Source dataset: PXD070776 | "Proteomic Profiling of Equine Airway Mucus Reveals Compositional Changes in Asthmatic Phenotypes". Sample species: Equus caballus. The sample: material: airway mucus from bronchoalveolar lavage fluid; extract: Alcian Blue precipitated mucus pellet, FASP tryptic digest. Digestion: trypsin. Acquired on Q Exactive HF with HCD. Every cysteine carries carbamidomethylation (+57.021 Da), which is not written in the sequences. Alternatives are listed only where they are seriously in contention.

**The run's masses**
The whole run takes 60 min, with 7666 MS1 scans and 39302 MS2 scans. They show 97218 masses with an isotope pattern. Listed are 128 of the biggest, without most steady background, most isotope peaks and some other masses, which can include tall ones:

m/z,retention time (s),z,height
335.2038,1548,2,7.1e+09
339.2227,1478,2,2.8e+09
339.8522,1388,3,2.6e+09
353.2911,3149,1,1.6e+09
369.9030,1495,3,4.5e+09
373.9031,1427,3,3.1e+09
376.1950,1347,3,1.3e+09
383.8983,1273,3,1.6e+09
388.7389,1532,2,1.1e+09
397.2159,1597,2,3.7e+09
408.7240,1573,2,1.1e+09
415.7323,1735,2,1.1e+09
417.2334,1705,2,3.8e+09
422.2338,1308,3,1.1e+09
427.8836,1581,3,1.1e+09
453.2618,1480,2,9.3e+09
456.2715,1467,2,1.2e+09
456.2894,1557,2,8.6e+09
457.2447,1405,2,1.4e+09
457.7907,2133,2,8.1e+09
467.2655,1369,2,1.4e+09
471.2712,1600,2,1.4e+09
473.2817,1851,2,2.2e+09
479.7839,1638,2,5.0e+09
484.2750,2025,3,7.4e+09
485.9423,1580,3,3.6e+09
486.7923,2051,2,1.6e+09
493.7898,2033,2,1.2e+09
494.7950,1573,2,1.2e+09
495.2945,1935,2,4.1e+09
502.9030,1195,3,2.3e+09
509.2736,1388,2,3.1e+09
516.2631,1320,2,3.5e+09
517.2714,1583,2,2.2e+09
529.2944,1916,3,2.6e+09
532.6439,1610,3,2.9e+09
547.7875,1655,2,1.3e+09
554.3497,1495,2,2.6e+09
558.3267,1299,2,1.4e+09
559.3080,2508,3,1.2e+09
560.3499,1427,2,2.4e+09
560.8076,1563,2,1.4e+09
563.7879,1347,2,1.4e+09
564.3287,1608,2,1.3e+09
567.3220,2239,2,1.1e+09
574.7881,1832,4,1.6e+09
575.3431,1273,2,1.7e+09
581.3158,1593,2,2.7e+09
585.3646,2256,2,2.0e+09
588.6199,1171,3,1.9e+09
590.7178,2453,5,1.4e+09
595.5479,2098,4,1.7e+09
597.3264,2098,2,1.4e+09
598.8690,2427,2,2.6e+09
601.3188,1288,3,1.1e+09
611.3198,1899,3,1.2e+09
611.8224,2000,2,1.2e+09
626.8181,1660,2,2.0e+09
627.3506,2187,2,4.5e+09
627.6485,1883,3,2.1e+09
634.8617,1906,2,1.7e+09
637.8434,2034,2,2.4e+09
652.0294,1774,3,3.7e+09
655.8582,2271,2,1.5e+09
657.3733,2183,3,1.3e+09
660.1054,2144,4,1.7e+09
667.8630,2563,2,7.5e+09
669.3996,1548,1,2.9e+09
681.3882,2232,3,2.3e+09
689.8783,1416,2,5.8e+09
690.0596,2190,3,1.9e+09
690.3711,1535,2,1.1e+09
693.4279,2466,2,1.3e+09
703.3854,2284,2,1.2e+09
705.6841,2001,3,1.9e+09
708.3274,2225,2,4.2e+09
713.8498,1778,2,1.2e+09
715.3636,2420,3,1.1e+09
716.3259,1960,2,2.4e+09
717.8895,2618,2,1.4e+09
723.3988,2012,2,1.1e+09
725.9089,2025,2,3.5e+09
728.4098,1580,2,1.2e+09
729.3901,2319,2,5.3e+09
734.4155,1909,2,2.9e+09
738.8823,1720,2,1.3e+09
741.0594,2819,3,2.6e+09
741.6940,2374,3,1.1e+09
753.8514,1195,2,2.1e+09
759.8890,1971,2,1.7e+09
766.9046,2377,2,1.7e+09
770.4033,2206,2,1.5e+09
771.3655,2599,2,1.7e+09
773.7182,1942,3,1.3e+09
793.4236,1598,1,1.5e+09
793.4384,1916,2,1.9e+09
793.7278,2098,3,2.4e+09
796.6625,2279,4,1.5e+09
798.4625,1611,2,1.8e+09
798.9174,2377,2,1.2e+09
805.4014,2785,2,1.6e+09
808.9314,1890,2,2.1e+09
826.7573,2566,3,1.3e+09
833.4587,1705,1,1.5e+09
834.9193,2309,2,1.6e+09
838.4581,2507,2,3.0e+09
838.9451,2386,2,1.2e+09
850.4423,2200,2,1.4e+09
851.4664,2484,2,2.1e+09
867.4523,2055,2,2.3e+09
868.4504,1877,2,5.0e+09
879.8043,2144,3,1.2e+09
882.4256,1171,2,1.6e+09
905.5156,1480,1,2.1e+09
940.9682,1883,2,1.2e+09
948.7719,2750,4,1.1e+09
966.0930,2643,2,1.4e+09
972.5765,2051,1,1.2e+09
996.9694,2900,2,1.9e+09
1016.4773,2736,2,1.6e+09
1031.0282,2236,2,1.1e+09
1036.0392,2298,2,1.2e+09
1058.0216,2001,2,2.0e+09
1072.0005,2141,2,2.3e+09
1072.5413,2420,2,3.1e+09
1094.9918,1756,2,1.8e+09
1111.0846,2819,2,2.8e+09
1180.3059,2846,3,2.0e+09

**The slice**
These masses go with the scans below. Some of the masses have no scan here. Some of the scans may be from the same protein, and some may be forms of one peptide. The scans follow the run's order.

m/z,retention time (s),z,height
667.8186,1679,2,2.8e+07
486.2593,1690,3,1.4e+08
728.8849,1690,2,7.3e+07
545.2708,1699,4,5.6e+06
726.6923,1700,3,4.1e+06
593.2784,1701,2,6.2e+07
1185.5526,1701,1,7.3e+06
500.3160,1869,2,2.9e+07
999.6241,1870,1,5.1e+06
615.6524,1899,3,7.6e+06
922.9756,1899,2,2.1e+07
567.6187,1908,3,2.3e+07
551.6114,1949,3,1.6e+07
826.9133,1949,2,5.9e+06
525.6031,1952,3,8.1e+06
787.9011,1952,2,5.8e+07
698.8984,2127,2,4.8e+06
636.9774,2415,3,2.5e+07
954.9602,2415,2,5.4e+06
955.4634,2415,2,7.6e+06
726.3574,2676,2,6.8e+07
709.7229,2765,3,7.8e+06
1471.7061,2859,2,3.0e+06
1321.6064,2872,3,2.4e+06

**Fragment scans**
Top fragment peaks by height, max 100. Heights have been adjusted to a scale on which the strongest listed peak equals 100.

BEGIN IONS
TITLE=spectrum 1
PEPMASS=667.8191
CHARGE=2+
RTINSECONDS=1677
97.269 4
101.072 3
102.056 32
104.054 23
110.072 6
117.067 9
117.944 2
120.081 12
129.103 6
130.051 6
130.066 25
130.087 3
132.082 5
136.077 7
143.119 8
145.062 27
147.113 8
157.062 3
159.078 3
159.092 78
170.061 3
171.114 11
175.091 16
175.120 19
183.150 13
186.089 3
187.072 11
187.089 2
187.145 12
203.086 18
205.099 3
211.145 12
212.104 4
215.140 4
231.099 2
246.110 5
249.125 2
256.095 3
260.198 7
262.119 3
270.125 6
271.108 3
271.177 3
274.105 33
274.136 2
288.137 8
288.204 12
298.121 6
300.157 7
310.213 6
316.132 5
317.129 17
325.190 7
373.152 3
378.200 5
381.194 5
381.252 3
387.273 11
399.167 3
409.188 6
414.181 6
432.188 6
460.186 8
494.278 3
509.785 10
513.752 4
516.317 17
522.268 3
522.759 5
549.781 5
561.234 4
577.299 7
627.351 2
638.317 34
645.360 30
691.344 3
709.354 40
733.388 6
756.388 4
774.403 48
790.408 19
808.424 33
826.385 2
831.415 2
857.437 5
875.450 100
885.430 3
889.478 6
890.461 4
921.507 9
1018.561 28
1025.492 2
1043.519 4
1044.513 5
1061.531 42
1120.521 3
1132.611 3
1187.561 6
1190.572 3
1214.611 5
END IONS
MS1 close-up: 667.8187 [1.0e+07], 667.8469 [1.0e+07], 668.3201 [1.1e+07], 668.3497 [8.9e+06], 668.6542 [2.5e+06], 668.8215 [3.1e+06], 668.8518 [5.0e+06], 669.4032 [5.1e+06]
Peptide call: SGEWTEEEVLR (0.99)
Source protein: EF-hand domain-containing protein (A0A9L0RI54)
Fragment ions:
875.450  y7
159.092  imm. W
774.403  y6
1061.531  y8
274.105  b3
102.056  imm. E
645.360  y5
145.062  b2
175.120  y1
516.317  y4
288.204  y2
187.072  int. GE
387.273  y3
117.067  a2
460.186  b4
288.137  int. WT
298.121  int. EW-H2O
270.125  int. WT-H2O
432.188  a4
316.132  int. EW
246.110  a3
522.759  y8-NH3++
857.437  y7-H2O
1044.513  y8-NH3
561.234  b5
756.388  y6-H2O
1043.519  y8-H2O
256.095  b3-H2O
373.152  int. GEW
159.078  int. GE-CO
1190.572  y9
271.177  y2-NH3
522.268  y8-H2O++
627.351  y5-H2O
231.099  int. TE

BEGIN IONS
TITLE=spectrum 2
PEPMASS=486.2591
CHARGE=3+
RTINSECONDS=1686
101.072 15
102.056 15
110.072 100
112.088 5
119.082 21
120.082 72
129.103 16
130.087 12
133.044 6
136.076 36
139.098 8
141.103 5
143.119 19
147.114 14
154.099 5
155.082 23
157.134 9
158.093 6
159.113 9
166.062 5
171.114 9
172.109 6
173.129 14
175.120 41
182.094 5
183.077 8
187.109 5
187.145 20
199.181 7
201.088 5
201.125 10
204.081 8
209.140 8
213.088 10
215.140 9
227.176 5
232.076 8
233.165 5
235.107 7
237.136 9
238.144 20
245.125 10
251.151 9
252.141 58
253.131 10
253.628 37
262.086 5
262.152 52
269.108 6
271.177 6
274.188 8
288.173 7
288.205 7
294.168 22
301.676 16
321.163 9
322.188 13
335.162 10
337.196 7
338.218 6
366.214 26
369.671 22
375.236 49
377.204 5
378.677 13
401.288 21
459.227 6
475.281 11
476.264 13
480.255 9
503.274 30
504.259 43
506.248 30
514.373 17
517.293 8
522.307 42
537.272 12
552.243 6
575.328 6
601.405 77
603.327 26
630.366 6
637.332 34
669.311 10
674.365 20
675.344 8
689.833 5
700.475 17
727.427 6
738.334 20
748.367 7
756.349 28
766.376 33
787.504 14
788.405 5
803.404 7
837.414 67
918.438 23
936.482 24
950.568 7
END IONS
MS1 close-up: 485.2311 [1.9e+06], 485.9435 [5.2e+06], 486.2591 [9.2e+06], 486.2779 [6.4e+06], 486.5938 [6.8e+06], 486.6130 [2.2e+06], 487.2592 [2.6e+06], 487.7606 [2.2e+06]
Peptide call: QAALHVAEDFISR (0.99)
Source protein: Macrophage-capping protein (CAPG, A0A3Q2H7R9)
Fragment ions:
110.072  imm. H
120.082  imm. F
837.414  y7
252.141  b5-H2O++
262.152  y2
375.236  y3
504.259  b5-NH3
522.307  y4
175.120  y1
637.332  y5
766.376  y6
503.274  b5-H2O
603.327  b6-NH3
366.214  b4-H2O
936.482  y8
918.438  b9-NH3
674.365  b7-NH3
143.119  int. VA-CO
301.676  b6-H2O++
102.056  imm. E
101.072  a1
173.129  int. IS-CO
322.188  int. ALH
537.272  y9++
245.125  y2-NH3
201.125  int. IS
253.131  b3-H2O
237.136  int. HV
480.255  precursor-H2O+++
251.151  int. LH
171.114  int. VA
209.140  int. HV-CO
183.077  b2-NH3
803.404  b8-NH3
748.367  y6-H2O
337.196  b7-H2O++
459.227  b9-H2O++
158.093  y1-NH3
172.109  a2
182.094  b2-H2O
112.088  imm. R-NH3
201.088  int. AE
Probable co-eluting peptide: RHPDYSVSLLLR, 3+, precursor 485.94. Ions: y2 288.205, b2 294.168, y3 401.288, b4 506.248, y4 514.373, y5 601.405, b5 669.311, y6 700.475, b6 756.349, y7 787.504, y8 950.568

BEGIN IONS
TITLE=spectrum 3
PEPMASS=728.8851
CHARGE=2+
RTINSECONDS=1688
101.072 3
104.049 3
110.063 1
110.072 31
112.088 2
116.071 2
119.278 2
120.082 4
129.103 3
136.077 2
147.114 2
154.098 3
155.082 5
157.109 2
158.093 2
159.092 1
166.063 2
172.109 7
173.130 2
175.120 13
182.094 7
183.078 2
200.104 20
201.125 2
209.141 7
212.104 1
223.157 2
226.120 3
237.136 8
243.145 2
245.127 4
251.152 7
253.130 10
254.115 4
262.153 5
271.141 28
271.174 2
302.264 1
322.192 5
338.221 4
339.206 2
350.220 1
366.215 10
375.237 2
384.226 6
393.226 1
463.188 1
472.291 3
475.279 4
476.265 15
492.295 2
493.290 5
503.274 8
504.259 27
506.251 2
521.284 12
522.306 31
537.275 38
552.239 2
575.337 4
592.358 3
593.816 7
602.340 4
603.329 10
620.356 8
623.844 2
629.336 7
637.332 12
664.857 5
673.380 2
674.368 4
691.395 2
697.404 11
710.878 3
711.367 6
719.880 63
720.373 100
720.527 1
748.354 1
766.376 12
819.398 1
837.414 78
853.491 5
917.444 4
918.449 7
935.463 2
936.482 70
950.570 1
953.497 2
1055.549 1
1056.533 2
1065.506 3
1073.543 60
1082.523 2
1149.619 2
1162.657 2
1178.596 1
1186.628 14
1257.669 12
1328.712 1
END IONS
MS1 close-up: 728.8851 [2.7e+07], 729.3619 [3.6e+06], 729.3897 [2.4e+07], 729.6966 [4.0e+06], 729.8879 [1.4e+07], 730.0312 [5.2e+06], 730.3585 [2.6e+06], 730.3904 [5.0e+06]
The same neutral mass as scan 2, at another charge and at about the same time. The peaks in common include scan 2's y2, y3, y4, y5, y6, y7, y8 and y9++.
Peptide call: QAALHVAEDFISR (0.99)
Source protein: Macrophage-capping protein (CAPG, A0A3Q2H7R9)
Fragment ions:
720.373  precursor-NH3++
837.414  y7
936.482  y8
719.880  precursor-H2O++
1073.543  y9
537.275  y9++
522.306  y4
110.072  imm. H
271.141  b3
504.259  b5-NH3
200.104  b2
1186.628  y10
175.120  y1
766.376  y6
1257.669  y11
521.284  b5
637.332  y5
253.130  b3-H2O
603.329  b6-NH3
366.215  b4-H2O
620.356  b6
237.136  int. HV
503.274  b5-H2O
629.336  y11++
172.109  a2
593.816  y10++
251.152  int. LH
182.094  b2-H2O
209.141  int. HV-CO
384.226  b4
322.192  int. ALH
262.153  y2
664.857  y12++
493.290  a5
245.127  y2-NH3
254.115  b3-NH3
674.368  b7-NH3
917.444  b9-H2O
120.082  imm. F
602.340  b6-H2O
101.072  a1
592.358  a6
1065.506  b10-NH3
183.078  b2-NH3
223.157  int. LH-CO
935.463  b9
375.237  y3
158.093  y1-NH3
243.145  a3
201.125  int. IS
157.109  y1-H2O
673.380  b7-H2O
691.395  b7
1082.523  b10
173.130  int. IS-CO
112.088  imm. R-NH3
350.220  int. LHV
393.226  int. AALH
819.398  y7-H2O
1178.596  b11-NH3
1328.712  y12
463.188  int. AEDF

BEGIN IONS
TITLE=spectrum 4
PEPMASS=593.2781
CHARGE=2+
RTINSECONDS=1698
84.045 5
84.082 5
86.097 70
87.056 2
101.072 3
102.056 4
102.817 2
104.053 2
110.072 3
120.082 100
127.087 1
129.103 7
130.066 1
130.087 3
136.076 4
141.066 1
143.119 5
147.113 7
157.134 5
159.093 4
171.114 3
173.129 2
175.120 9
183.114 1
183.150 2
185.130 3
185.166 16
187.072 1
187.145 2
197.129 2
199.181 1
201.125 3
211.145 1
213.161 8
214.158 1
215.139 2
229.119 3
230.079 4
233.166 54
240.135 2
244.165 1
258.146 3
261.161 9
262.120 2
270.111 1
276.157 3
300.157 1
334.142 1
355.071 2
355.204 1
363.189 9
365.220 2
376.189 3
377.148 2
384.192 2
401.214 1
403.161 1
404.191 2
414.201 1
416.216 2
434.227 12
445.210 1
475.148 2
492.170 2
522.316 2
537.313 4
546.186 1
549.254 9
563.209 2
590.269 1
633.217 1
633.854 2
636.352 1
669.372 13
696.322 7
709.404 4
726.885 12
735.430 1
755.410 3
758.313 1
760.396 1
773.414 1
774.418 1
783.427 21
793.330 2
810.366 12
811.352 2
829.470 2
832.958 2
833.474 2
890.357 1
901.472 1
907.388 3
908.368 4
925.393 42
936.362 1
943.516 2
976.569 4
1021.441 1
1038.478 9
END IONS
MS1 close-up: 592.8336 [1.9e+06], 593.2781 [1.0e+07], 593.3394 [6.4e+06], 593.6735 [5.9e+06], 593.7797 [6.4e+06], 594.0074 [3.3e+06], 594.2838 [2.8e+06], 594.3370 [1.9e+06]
Peptide call: FLDNFDASEK (0.99)
Source protein: EF-hand domain-containing protein (A0A9L0RI54)
Fragment ions:
120.082  imm. F
86.097  imm. L/I
233.166  a2
925.393  y8
810.366  y7
434.227  y4
363.189  y3
1038.478  y9
261.161  b2
549.254  y5
147.113  y1
696.322  y6
129.103  y1-H2O
84.082  imm. K-NH3
84.045  imm. E-H2O
908.368  y8-NH3
230.079  int. DN
102.056  imm. E
130.087  y1-NH3
201.125  int. LD-CO
376.189  b3
229.119  int. LD
258.146  y2-H2O
276.157  y2
907.388  y8-H2O
377.148  int. DNF
416.216  y4-H2O
87.056  imm. N
262.120  int. NF
187.072  int. DA
334.142  int. FDA

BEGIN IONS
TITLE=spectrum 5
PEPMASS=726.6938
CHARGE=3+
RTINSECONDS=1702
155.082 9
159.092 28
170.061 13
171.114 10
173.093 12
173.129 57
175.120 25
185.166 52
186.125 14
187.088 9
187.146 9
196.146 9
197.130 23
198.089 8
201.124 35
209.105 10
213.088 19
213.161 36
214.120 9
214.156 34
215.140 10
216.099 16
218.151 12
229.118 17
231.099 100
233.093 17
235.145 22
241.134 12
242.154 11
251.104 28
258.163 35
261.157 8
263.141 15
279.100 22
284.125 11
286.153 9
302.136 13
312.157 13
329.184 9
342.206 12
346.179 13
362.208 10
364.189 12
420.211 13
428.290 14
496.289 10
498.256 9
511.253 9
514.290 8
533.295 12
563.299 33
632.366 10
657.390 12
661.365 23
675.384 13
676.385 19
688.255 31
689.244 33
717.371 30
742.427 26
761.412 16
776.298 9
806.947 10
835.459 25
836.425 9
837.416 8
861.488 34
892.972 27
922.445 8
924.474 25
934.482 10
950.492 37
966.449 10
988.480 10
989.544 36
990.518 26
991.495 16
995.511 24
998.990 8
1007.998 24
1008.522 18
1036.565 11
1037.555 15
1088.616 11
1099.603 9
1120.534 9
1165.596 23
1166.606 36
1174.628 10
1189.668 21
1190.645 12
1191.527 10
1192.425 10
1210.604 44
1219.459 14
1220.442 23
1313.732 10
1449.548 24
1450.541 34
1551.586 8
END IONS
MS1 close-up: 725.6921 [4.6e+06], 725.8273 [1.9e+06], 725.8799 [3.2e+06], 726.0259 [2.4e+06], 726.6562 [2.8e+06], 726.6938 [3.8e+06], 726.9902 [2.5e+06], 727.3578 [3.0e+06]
Peptide call: YDDN(deam)GEGITLFRPSHLTNK (0.90)
Source protein: Protein disulfide-isomerase (PDIA3, A0A9L0SBW6)
Fragment ions:
950.492  y17++
251.104  a2
892.972  y16++
742.427  y13++
835.459  y15++
1007.998  y18++
279.100  b2
173.093  y3-NH3++
1313.732  y11
362.208  y3
806.947  y14++
1099.603  y9
261.157  y2
998.990  y18-H2O++

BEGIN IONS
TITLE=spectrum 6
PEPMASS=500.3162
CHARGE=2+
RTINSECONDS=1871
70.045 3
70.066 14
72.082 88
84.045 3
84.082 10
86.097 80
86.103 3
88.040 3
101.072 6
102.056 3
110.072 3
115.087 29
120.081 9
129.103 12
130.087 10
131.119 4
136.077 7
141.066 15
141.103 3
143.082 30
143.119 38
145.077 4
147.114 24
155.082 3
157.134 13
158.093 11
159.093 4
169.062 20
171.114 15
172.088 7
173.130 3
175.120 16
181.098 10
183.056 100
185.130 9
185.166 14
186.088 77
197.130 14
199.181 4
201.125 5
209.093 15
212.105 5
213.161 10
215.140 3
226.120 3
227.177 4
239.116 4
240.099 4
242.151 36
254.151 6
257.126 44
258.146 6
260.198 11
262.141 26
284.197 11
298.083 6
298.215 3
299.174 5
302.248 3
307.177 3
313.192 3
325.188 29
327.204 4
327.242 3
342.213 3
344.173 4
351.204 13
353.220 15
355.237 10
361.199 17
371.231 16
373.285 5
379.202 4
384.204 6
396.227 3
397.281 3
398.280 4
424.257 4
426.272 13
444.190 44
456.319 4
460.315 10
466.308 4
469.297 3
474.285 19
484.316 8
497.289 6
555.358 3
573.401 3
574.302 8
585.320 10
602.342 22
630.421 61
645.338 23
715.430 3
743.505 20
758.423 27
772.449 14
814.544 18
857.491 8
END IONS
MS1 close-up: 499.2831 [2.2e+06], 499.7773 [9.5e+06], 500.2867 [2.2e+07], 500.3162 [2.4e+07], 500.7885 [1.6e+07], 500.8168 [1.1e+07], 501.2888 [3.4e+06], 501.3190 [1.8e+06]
Peptide call: ANAIGISLIK (0.99)
Source protein: Glycerol-3-phosphate dehydrogenase [NAD(+)] (GPD1, A0A3Q2HV72)
Fragment ions:
86.097  imm. L/I
186.088  b2
630.421  y6
257.126  b3
242.151  int. AIG
147.114  y1
743.505  y7
169.062  b2-NH3
814.544  y8
371.231  int. IGIS
129.103  y1-H2O
260.198  y2
284.197  int. IGI
158.093  a2
460.315  y4
84.082  imm. K-NH3
355.237  int. AIGI
130.087  y1-NH3
258.146  int. GIS
299.174  int. NAI
373.285  y3
239.116  b3-H2O
240.099  b3-NH3
573.401  y5

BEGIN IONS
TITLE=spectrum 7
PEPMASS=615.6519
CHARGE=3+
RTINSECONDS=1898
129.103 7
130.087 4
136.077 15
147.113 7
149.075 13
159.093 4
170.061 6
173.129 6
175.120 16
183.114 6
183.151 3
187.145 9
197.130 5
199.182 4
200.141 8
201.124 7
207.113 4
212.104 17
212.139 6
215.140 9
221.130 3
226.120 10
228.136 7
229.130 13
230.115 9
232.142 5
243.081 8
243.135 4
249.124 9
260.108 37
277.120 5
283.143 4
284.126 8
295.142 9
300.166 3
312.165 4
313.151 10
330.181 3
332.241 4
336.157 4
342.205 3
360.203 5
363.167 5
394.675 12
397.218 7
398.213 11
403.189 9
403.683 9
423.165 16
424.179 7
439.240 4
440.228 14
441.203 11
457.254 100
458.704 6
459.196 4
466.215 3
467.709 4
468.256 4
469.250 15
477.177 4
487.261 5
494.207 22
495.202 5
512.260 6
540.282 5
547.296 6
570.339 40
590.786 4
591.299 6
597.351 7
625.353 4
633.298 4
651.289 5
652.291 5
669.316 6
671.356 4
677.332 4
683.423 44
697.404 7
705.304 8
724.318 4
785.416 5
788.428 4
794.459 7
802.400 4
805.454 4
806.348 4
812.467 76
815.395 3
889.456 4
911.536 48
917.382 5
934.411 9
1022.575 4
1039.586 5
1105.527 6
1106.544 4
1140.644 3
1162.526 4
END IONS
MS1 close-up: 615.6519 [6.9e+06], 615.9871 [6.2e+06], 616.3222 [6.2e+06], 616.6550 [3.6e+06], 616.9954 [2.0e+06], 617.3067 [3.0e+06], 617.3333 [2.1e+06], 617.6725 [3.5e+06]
Peptide call: MQYAPNTQVEILPQGR (0.99)
Source protein: Macrophage-capping protein (CAPG, A0A3Q2H7R9)
Fragment ions:
457.254  y4
812.467  y7
911.536  y8
683.423  y6
570.339  y5
260.108  b2
494.207  b4
212.104  int. PN
175.120  y1
136.077  imm. Y
440.228  y4-NH3
229.130  y4++
313.151  int. PNT
226.120  int. PQ
295.142  int. PNT-H2O
215.140  int. EI-CO
934.411  b8
230.115  int. TQ
705.304  b6
200.141  int. QV-CO
243.081  b2-NH3
794.459  y7-H2O
228.136  int. QV
540.282  int. PNTQV
1039.586  y9
917.382  b8-NH3
232.142  y2
360.203  y3
363.167  int. QYA
1022.575  y9-NH3
1162.526  b10
283.143  int. APN
439.240  y4-H2O
243.135  int. EI
806.348  b7
1140.644  y10
342.205  int. VEI
466.215  a4

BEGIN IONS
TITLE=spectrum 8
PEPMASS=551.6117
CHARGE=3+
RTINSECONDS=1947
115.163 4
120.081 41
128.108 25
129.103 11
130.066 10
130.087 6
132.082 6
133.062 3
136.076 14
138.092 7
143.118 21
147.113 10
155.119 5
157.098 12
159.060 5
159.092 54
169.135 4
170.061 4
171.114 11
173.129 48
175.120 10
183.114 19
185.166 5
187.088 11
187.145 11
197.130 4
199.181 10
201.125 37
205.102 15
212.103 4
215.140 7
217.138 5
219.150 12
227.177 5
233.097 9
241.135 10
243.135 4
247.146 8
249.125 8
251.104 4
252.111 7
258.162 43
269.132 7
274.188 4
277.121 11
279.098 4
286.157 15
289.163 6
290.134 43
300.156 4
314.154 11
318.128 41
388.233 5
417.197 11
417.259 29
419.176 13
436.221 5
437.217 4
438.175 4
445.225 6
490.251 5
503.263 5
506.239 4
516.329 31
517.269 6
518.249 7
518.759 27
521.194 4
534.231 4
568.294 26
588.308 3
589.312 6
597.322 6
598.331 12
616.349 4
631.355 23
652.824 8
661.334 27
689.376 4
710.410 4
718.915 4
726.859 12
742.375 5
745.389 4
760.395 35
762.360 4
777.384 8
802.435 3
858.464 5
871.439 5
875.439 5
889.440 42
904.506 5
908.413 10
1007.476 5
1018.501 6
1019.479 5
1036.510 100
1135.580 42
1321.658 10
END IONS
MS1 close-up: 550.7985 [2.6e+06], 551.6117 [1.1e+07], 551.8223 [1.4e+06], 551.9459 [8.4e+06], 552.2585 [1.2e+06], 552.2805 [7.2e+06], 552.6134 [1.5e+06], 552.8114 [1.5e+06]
Peptide call: VTMWVFEEDVGGRK (0.99)
Source protein: Glycerol-3-phosphate dehydrogenase [NAD(+)] (GPD1, A0A3Q2HV72)
Fragment ions:
1036.510  y9
159.092  imm. W
173.129  a2
290.134  int. MW-CO
258.162  int. WV-CO
889.440  y8
1135.580  y10
120.081  imm. F
318.128  int. MW
201.125  b2
760.395  y7
516.329  y5
417.259  y4
661.334  y11++
518.759  y9++
568.294  y10++
631.355  y6
183.114  b2-H2O
205.102  int. TM-CO
286.157  int. WV
419.176  int. TMW
219.150  int. VF-CO
726.859  y12++
157.098  int. VG
314.154  b3-H2O
129.103  y1-H2O
277.121  int. FE
417.197  int. MWV
1321.658  y11
147.113  y1
233.097  int. TM
249.125  int. FE-CO
652.824  y11-NH3++
777.384  y13++
247.146  int. VF
518.249  b4
1018.501  y9-H2O
445.225  y8++
130.087  y1-NH3
490.251  a4
436.221  y8-H2O++
871.439  y8-H2O
1019.479  y9-NH3
521.194  int. FEED

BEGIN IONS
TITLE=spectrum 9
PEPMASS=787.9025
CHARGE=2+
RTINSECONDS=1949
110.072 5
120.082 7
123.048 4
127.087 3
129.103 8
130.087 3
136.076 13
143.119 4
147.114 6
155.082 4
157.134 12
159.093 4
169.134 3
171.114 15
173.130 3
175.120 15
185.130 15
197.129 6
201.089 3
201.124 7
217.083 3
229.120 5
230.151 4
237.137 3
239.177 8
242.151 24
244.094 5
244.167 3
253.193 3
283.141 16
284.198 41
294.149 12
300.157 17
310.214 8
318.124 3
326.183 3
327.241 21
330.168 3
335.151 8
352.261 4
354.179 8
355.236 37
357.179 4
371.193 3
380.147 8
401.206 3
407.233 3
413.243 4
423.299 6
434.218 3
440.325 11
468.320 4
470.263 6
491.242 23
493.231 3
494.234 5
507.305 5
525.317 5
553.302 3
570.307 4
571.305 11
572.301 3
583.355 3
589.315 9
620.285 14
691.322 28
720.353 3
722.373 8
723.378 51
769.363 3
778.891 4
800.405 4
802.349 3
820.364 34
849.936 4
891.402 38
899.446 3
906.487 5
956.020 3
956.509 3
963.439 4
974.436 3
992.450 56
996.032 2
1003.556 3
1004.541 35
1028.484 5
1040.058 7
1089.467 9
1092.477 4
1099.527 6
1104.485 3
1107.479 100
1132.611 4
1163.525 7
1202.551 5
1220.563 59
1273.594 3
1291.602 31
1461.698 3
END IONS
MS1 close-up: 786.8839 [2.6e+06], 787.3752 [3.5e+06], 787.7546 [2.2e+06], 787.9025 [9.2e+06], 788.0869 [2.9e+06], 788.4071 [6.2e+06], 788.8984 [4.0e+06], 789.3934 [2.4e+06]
Peptide call: LGLALDTAEAEGVCR (0.99)
Source protein: EF-hand domain-containing protein (A0A9L0RI54)
Fragment ions:
1107.479  y10
1220.563  y11
992.450  y9
284.198  b3
891.402  y8
355.236  b4
820.364  y7
1291.602  y12
691.322  y6
242.151  int. GLA
491.242  y4
327.241  a4
300.157  int. ALD
175.120  y1
171.114  b2
185.130  int. LA
620.285  y5
157.134  int. LA-CO
440.325  a5
1089.467  y10-H2O
335.151  y2
201.124  int. LD-CO
1202.551  y11-H2O
229.120  int. LD
143.119  a2
357.179  int. AEGV
778.891  precursor-H2O++
468.320  b5
413.243  int. LALD
802.349  y7-H2O
318.124  y2-NH3
974.436  y9-H2O
1461.698  y14
217.083  int. DT
201.089  int. AE
330.168  int. LDT
1273.594  y12-H2O
401.206  int. ALDT
434.218  y3

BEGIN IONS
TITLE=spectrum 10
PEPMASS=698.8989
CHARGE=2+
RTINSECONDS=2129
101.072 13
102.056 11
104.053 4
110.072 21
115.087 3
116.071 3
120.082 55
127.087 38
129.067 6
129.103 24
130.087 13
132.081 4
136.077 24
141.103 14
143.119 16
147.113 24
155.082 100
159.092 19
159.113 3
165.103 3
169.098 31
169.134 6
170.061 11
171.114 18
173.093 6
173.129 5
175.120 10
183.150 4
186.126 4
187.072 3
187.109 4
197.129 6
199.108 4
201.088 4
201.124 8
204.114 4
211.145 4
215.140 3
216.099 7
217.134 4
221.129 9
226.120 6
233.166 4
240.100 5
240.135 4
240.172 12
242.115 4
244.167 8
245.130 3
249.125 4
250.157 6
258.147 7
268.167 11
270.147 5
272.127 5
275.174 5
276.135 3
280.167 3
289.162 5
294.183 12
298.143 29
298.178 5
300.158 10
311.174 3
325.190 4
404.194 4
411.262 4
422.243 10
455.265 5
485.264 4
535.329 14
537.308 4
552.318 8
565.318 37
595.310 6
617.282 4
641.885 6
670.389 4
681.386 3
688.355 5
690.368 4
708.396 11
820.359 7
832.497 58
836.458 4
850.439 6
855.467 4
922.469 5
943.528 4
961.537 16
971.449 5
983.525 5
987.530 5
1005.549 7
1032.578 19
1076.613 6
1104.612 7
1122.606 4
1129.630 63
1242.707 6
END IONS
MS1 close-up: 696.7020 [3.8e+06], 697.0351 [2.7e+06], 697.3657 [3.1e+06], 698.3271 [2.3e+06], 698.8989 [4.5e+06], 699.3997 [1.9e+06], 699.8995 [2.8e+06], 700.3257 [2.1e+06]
Peptide call: GPLPAEPTVLFQK (0.99)
Source protein: Microtubule associated protein 1S (MAP1S, F7CBN7)
Fragment ions:
155.082  b2
1129.630  y10
832.497  y7
120.082  imm. F
127.087  a2
565.318  y10++
169.098  int. PA
298.143  int. PAE
147.113  y1
129.103  y1-H2O
1032.578  y9
171.114  int. PT-CO
961.537  y8
535.329  y4
141.103  int. PA-CO
130.087  y1-NH3
101.072  imm. Q
240.172  a3
268.167  b3
102.056  imm. E
422.243  y3
201.124  int. TV
258.147  y2-NH3
1104.612  b11-H2O
173.093  int. AE-CO
1242.707  y11
595.310  int. PAEPTV
250.157  b3-H2O
173.129  int. TV-CO
275.174  y2
298.178  int. PTV
211.145  int. PL
670.389  y12++
201.088  int. AE
411.262  int. PTVL
183.150  int. PL-CO
199.108  int. PT
943.528  y8-H2O
280.167  int. PTV-H2O
276.135  int. FQ

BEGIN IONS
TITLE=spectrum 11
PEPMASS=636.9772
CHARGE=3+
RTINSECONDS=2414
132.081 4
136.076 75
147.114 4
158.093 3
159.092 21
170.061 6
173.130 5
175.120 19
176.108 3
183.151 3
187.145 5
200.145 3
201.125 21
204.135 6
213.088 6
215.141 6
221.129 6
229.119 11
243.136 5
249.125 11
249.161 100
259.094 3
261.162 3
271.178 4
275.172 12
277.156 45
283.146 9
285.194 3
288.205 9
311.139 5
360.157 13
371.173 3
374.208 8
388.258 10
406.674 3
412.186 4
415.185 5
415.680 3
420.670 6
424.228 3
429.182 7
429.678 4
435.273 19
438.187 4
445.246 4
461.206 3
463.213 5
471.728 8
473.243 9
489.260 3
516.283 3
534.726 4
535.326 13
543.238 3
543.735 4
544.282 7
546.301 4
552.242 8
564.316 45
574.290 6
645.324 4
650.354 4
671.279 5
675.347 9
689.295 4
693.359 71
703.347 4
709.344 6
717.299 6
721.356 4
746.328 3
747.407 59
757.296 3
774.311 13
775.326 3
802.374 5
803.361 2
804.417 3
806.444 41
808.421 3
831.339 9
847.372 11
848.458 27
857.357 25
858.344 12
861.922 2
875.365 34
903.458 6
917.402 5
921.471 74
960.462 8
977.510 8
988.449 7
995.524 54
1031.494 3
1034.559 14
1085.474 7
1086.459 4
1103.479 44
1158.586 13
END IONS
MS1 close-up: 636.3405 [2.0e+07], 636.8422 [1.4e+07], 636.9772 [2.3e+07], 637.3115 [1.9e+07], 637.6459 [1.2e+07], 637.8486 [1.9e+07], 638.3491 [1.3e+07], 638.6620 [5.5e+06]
Peptide call: WDRDGSGTLDLEEFLR (0.99)
Source protein: EF-hand domain-containing protein (A0A9L0RI54)
Fragment ions:
921.471  y7
693.359  y5
564.316  y4
1103.479  b10
806.444  y6
875.365  b8
857.357  b8-H2O
201.125  int. LD-CO
159.092  imm. W
435.273  y3
175.120  y1
1034.559  y8
858.344  b8-NH3
847.372  a8
229.119  int. LD
675.347  y5-H2O
288.205  y2
960.462  a9
552.242  b10++
429.182  b8-H2O++
988.449  b9
1085.474  b10-H2O
215.141  int. TL
717.299  b6
903.458  y7-H2O
187.145  int. TL-CO
243.136  int. LE
429.678  b8-NH3++
543.735  b10-NH3++
271.178  y2-NH3
546.301  y4-H2O
438.187  b8++
1086.459  b10-NH3
543.238  b10-H2O++
261.162  int. FL
757.296  b7-NH3
259.094  int. EE
158.093  y1-NH3
861.922  y15++
Probable co-eluting peptide: IYFTPDFLAGK, 2+, precursor 636.34. Ions: y1 147.114, y2 204.135, y3 275.172, b2 277.156, y4 388.258, b3 424.228, y5 535.326, y6 650.354, y7 747.407, y8 848.458, y9 995.524, y10 1158.586

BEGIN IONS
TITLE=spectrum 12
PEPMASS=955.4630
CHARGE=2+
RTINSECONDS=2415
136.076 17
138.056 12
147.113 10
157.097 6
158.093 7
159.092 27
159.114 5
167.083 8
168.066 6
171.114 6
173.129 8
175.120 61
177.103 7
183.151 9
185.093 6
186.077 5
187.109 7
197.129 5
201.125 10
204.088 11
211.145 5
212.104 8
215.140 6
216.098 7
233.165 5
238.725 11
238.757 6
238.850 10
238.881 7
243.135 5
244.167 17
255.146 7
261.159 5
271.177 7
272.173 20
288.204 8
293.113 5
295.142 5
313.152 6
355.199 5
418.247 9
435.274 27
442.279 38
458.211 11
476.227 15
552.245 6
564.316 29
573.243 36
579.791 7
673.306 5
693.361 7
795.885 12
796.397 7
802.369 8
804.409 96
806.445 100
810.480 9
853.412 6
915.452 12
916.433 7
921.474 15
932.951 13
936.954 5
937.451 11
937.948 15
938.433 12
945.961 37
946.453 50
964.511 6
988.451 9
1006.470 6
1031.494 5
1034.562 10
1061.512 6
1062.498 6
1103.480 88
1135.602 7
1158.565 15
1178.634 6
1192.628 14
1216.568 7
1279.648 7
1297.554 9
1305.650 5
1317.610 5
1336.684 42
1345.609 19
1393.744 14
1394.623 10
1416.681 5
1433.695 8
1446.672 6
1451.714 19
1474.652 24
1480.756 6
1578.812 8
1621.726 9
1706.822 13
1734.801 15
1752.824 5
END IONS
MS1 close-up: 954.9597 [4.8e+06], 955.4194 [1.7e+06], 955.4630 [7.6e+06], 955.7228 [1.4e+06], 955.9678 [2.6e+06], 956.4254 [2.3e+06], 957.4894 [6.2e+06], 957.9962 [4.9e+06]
Peptide call: WDRDGSGTLDLEEFLR isolated at M+1 (0.99)
Source protein: EF-hand domain-containing protein (A0A9L0RI54)
Fragment ions:
806.445  y6
804.409  y14++
1103.480  b10
175.120  y1
946.453  precursor-NH3++
1336.684  y12
945.961  precursor-H2O++
573.243  b4
564.316  y4
159.092  imm. W
435.274  y3
1474.652  b13
1345.609  b12
1451.714  y13
1734.801  b15
921.474  y7
1192.628  y10
1706.822  a15
1034.562  y8
1621.726  b14
418.247  y3-NH3
988.451  b9
288.204  y2
1433.695  y13-H2O
271.177  y2-NH3
1279.648  y11
693.361  y5
158.093  y1-NH3
1216.568  b11
1135.602  y9
853.412  y15-NH3++
215.140  int. TL
552.245  b10++
673.306  b12++
261.159  int. FL
197.129  int. TL-H2O
1317.610  a12
243.135  int. LE
233.165  int. FL-CO

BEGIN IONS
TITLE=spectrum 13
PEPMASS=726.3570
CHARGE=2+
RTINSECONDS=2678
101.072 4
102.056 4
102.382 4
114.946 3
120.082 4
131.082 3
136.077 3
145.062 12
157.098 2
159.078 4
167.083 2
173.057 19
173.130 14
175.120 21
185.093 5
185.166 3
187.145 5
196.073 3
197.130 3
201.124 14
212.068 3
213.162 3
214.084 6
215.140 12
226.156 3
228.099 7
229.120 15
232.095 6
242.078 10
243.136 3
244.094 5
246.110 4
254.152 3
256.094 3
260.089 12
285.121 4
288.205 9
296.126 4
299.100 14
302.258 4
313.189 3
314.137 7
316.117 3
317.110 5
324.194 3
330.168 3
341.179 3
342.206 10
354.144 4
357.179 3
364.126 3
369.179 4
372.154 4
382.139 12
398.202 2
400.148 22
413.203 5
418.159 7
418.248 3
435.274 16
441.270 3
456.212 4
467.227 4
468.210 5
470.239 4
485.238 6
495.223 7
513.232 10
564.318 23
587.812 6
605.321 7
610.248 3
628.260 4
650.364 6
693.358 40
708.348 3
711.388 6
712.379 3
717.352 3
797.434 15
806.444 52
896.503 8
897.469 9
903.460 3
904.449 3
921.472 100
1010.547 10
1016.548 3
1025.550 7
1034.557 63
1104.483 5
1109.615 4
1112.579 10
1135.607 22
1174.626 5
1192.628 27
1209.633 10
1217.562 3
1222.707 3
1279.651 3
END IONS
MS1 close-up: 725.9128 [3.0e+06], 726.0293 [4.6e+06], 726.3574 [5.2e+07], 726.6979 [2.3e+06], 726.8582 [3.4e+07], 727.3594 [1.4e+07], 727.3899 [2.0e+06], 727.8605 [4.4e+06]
Against scan 11, the neutral mass is about 457.21 Da lighter. Recurring here: scan 11's y1, y2, y3, y4, y5, y6, y7 and y8. Moved by the same mass: scan 11's b6 to 260.089 (b3 here), b8 to 418.159 (b5 here).
Peptide call: DGSGTLDLEEFLR (0.99)
Source protein: EF-hand domain-containing protein (A0A9L0RI54)
Fragment ions:
921.472  y7
1034.557  y8
806.444  y6
693.358  y5
1192.628  y10
564.318  y4
400.148  b5-H2O
1135.607  y9
175.120  y1
173.057  b2
435.274  y3
299.100  b4-H2O
260.089  b3
215.140  int. TL
145.062  a2
242.078  b3-H2O
513.232  b6-H2O
288.205  y2
418.159  b5
228.099  int. SGT-H2O
232.095  a3
587.812  y10-H2O++
1174.626  y10-H2O
317.110  b4
187.145  int. TL-CO
102.056  imm. E
120.082  imm. F
159.078  int. GT
628.260  b7-H2O
246.110  int. SGT
903.460  y7-H2O
197.130  int. TL-H2O
131.082  int. GT-CO
717.352  precursor-H2O++
418.248  y3-NH3
904.449  y7-NH3
1016.548  y8-H2O
243.136  int. LE
1279.651  y11
330.168  int. TLD
Probable co-eluting peptide: EVLVLWLQGHEK, 2+, precursor 725.91. Ions: b2 229.120, b3 342.206, b4 441.270, y4 470.239, y8 1010.547, y9 1109.615, y10 1222.707

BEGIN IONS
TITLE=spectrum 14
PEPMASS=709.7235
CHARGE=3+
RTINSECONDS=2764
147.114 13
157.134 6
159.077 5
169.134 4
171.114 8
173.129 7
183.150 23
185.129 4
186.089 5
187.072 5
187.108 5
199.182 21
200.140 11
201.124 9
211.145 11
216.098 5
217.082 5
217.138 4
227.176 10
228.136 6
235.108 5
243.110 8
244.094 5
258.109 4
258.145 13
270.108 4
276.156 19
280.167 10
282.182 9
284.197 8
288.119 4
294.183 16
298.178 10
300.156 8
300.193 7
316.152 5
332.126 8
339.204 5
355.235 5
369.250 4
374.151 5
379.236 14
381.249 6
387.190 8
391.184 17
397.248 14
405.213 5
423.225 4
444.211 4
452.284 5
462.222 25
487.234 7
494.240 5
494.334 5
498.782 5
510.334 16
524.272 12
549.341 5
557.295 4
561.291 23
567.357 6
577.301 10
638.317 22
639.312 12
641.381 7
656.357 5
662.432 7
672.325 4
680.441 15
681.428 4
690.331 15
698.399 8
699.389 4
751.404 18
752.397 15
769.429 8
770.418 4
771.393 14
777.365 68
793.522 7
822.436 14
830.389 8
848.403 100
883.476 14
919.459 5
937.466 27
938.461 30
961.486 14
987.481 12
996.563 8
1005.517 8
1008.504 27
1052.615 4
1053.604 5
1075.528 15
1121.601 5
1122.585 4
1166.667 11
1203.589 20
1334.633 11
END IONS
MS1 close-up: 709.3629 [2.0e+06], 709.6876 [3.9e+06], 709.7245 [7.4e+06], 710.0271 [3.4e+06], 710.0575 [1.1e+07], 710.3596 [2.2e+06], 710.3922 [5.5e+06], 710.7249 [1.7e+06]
Peptide call: LGIPISVLMGANIASEVADEK (0.99)
Source protein: Glycerol-3-phosphate dehydrogenase [NAD(+)] (GPD1, A0A3Q2HV72)
Fragment ions:
848.403  y8
777.365  y7
462.222  y4
561.291  y5
1203.589  y12
276.156  y2
391.184  y3
510.334  int. PISVL
690.331  y6
1075.528  y10
680.441  b7
961.486  y9
397.248  int. PISV
258.145  y2-H2O
147.114  y1
1166.667  b12
1334.633  y13
280.167  int. PIS-H2O
298.178  int. PIS
282.182  int. ISV-H2O
171.114  b2
284.197  b3
300.156  int. EVA
387.190  int. ASEV
243.110  int. GAN
830.389  y8-H2O
793.522  b8
300.193  int. ISV
662.432  b7-H2O
381.249  b4
374.151  int. MGAN
316.152  int. SEV
494.334  b5
270.108  int. ASE-H2O
288.119  int. ASE
1052.615  b11
444.211  y4-H2O
672.325  y6-H2O

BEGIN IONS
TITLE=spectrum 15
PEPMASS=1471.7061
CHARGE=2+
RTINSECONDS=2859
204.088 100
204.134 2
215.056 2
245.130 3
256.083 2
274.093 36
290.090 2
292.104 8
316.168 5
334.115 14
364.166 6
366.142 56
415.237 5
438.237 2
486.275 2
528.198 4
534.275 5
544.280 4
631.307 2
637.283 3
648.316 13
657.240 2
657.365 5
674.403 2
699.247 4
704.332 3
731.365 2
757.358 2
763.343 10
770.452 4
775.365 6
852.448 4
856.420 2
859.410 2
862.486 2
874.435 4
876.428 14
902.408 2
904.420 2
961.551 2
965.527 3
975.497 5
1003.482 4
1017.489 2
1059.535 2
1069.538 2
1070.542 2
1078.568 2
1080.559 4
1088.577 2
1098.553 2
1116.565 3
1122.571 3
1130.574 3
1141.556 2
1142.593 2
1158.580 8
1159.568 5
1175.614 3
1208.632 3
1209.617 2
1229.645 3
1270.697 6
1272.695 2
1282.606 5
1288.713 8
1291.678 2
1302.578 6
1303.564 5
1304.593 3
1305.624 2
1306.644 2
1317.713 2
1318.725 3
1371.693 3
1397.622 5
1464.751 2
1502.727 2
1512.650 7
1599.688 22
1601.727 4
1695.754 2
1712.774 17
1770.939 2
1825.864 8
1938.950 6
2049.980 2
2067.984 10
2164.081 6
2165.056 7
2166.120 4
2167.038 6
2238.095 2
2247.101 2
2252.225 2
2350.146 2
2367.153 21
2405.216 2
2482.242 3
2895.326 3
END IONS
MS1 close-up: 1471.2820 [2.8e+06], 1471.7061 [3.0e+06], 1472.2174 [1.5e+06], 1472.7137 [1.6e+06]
Peptide call: VADSSPFAVELLLSDDCFVLDNGLCGK isolated at M+1 (0.99)
Source protein: Macrophage-capping protein (CAPG, A0A3Q2H7R9)
Fragment ions:
1599.688  y14
2367.153  y21-H2O
1712.774  y15
876.428  y8
648.316  y6
2067.984  y18
763.343  y7
1825.864  y16
1512.650  y13
1938.950  y17
775.365  b8
364.166  y3
2167.038  y19
1282.606  y11
534.275  y5
1397.622  y12
316.168  int. PFA
415.237  int. PFAV
975.497  y9
657.365  int. PFAVEL
874.435  b9
544.280  int. PFAVE
1003.482  b10
1122.571  y10
1116.565  b11
704.332  b7
1229.645  b12
2482.242  y22
859.410  y8-NH3
2238.095  y20
2049.980  y18-H2O
204.134  y2
856.420  b9-H2O
757.358  b8-H2O
1098.553  b11-H2O
1695.754  y15-NH3
904.420  y16-H2O++

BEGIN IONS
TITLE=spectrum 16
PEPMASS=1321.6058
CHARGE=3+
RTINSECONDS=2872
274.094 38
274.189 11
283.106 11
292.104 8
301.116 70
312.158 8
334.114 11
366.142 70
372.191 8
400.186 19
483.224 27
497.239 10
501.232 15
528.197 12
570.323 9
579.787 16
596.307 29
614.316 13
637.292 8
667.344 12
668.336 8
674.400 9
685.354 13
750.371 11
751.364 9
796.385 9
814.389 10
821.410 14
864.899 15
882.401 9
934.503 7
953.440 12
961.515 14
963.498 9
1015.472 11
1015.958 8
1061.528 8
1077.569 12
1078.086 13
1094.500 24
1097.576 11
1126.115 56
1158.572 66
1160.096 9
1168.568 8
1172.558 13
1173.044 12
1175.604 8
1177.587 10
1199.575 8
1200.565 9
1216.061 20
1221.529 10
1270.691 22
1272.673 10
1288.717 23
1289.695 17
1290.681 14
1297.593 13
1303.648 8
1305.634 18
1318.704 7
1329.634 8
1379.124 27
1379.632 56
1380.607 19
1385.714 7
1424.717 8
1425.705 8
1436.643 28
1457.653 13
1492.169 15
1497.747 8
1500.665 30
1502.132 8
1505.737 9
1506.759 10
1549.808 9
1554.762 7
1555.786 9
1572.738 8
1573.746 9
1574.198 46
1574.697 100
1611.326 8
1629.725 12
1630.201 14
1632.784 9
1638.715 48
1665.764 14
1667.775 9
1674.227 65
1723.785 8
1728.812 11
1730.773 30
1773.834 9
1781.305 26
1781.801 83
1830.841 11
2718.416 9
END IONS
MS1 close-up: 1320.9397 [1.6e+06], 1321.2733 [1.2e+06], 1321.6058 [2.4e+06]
Peptide call: DGQVTLAEFQDYYSGVSASVDRDEEFVAMMTSAWR isolated at M+2 (0.99)
Source protein: EF-hand domain-containing protein (A0A9L0RI54)
Fragment ions:
1574.697  y27++ M+1
1781.801  y31++ M+1
301.116  b3
1674.227  y29++
1379.632  y24++ M+1
1638.715  y28++
1574.198  y27++
1500.665  y26++
1730.773  y30++
596.307  b6-H2O
1436.643  y25++
1379.124  y24++
483.224  b5-H2O
1781.305  y31++
1094.500  y19++
1216.061  y22++
400.186  b4
501.232  b5
1492.169  y26-NH3++
864.899  y14++
1630.201  y28-NH3++
1297.593  y23++
614.316  b6
1457.653  y12
685.354  b7
1172.558  y21++
953.440  y8
667.344  b7-H2O
1629.725  y28-H2O++
283.106  b3-H2O
1015.472  y17++
1830.841  y32++
1728.812  y14
814.389  b8
796.385  b8-H2O
751.364  y6
882.401  y7
668.336  b7-NH3
1199.575  y10
372.191  a4

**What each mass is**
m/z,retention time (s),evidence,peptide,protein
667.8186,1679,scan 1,SGEWTEEEVLR,EF-hand domain-containing protein (A0A9L0RI54)
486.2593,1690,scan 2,QAALHVAEDFISR,CAPG
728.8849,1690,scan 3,QAALHVAEDFISR,CAPG
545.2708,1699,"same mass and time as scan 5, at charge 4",YDDN(deam)GEGITLFRPSHLTNK,PDIA3
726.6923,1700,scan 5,YDDN(deam)GEGITLFRPSHLTNK,PDIA3
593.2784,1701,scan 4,FLDNFDASEK,EF-hand domain-containing protein (A0A9L0RI54)
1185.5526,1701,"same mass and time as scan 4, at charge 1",FLDNFDASEK,EF-hand domain-containing protein (A0A9L0RI54)
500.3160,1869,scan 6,ANAIGISLIK,GPD1
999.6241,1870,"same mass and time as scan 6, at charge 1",ANAIGISLIK,GPD1
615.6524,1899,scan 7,MQYAPNTQVEILPQGR,CAPG
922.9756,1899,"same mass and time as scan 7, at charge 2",MQYAPNTQVEILPQGR,CAPG
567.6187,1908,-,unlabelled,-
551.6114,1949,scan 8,VTMWVFEEDVGGRK,GPD1
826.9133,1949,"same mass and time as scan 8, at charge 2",VTMWVFEEDVGGRK,GPD1
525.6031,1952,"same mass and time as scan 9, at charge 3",LGLALDTAEAEGVCR,EF-hand domain-containing protein (A0A9L0RI54)
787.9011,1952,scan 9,LGLALDTAEAEGVCR,EF-hand domain-containing protein (A0A9L0RI54)
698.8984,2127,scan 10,GPLPAEPTVLFQK,MAP1S
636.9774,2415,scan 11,WDRDGSGTLDLEEFLR,EF-hand domain-containing protein (A0A9L0RI54)
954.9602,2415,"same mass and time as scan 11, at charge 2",WDRDGSGTLDLEEFLR,EF-hand domain-containing protein (A0A9L0RI54)
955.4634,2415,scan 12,WDRDGSGTLDLEEFLR isolated at M+1,EF-hand domain-containing protein (A0A9L0RI54)
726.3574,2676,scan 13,DGSGTLDLEEFLR,EF-hand domain-containing protein (A0A9L0RI54)
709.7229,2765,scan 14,LGIPISVLMGANIASEVADEK,GPD1
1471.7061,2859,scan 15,VADSSPFAVELLLSDDCFVLDNGLCGK isolated at M+1,CAPG
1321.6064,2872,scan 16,DGQVTLAEFQDYYSGVSASVDRDEEFVAMMTSAWR isolated at M+2,EF-hand domain-containing protein (A0A9L0RI54)

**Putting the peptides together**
- Scans 1, 4, 9, 11, 12, 13 and 16: 6 peptides of EF-hand domain-containing protein (A0A9L0RI54). These scans cover residues 196-210, 212-227, 275-285 and 287-331 of its 332 residues.
- Scans 2, 3, 7 and 15: 3 peptides of Macrophage-capping protein (CAPG, A0A3Q2H7R9). These scans cover residues 372-398 and 413-441 of its 454 residues.
- Scans 6, 8 and 14: 3 peptides of Glycerol-3-phosphate dehydrogenase [NAD(+)] (GPD1, A0A3Q2HV72). These scans cover residues 36-49, 111-120 and 140-160 of its 290 residues.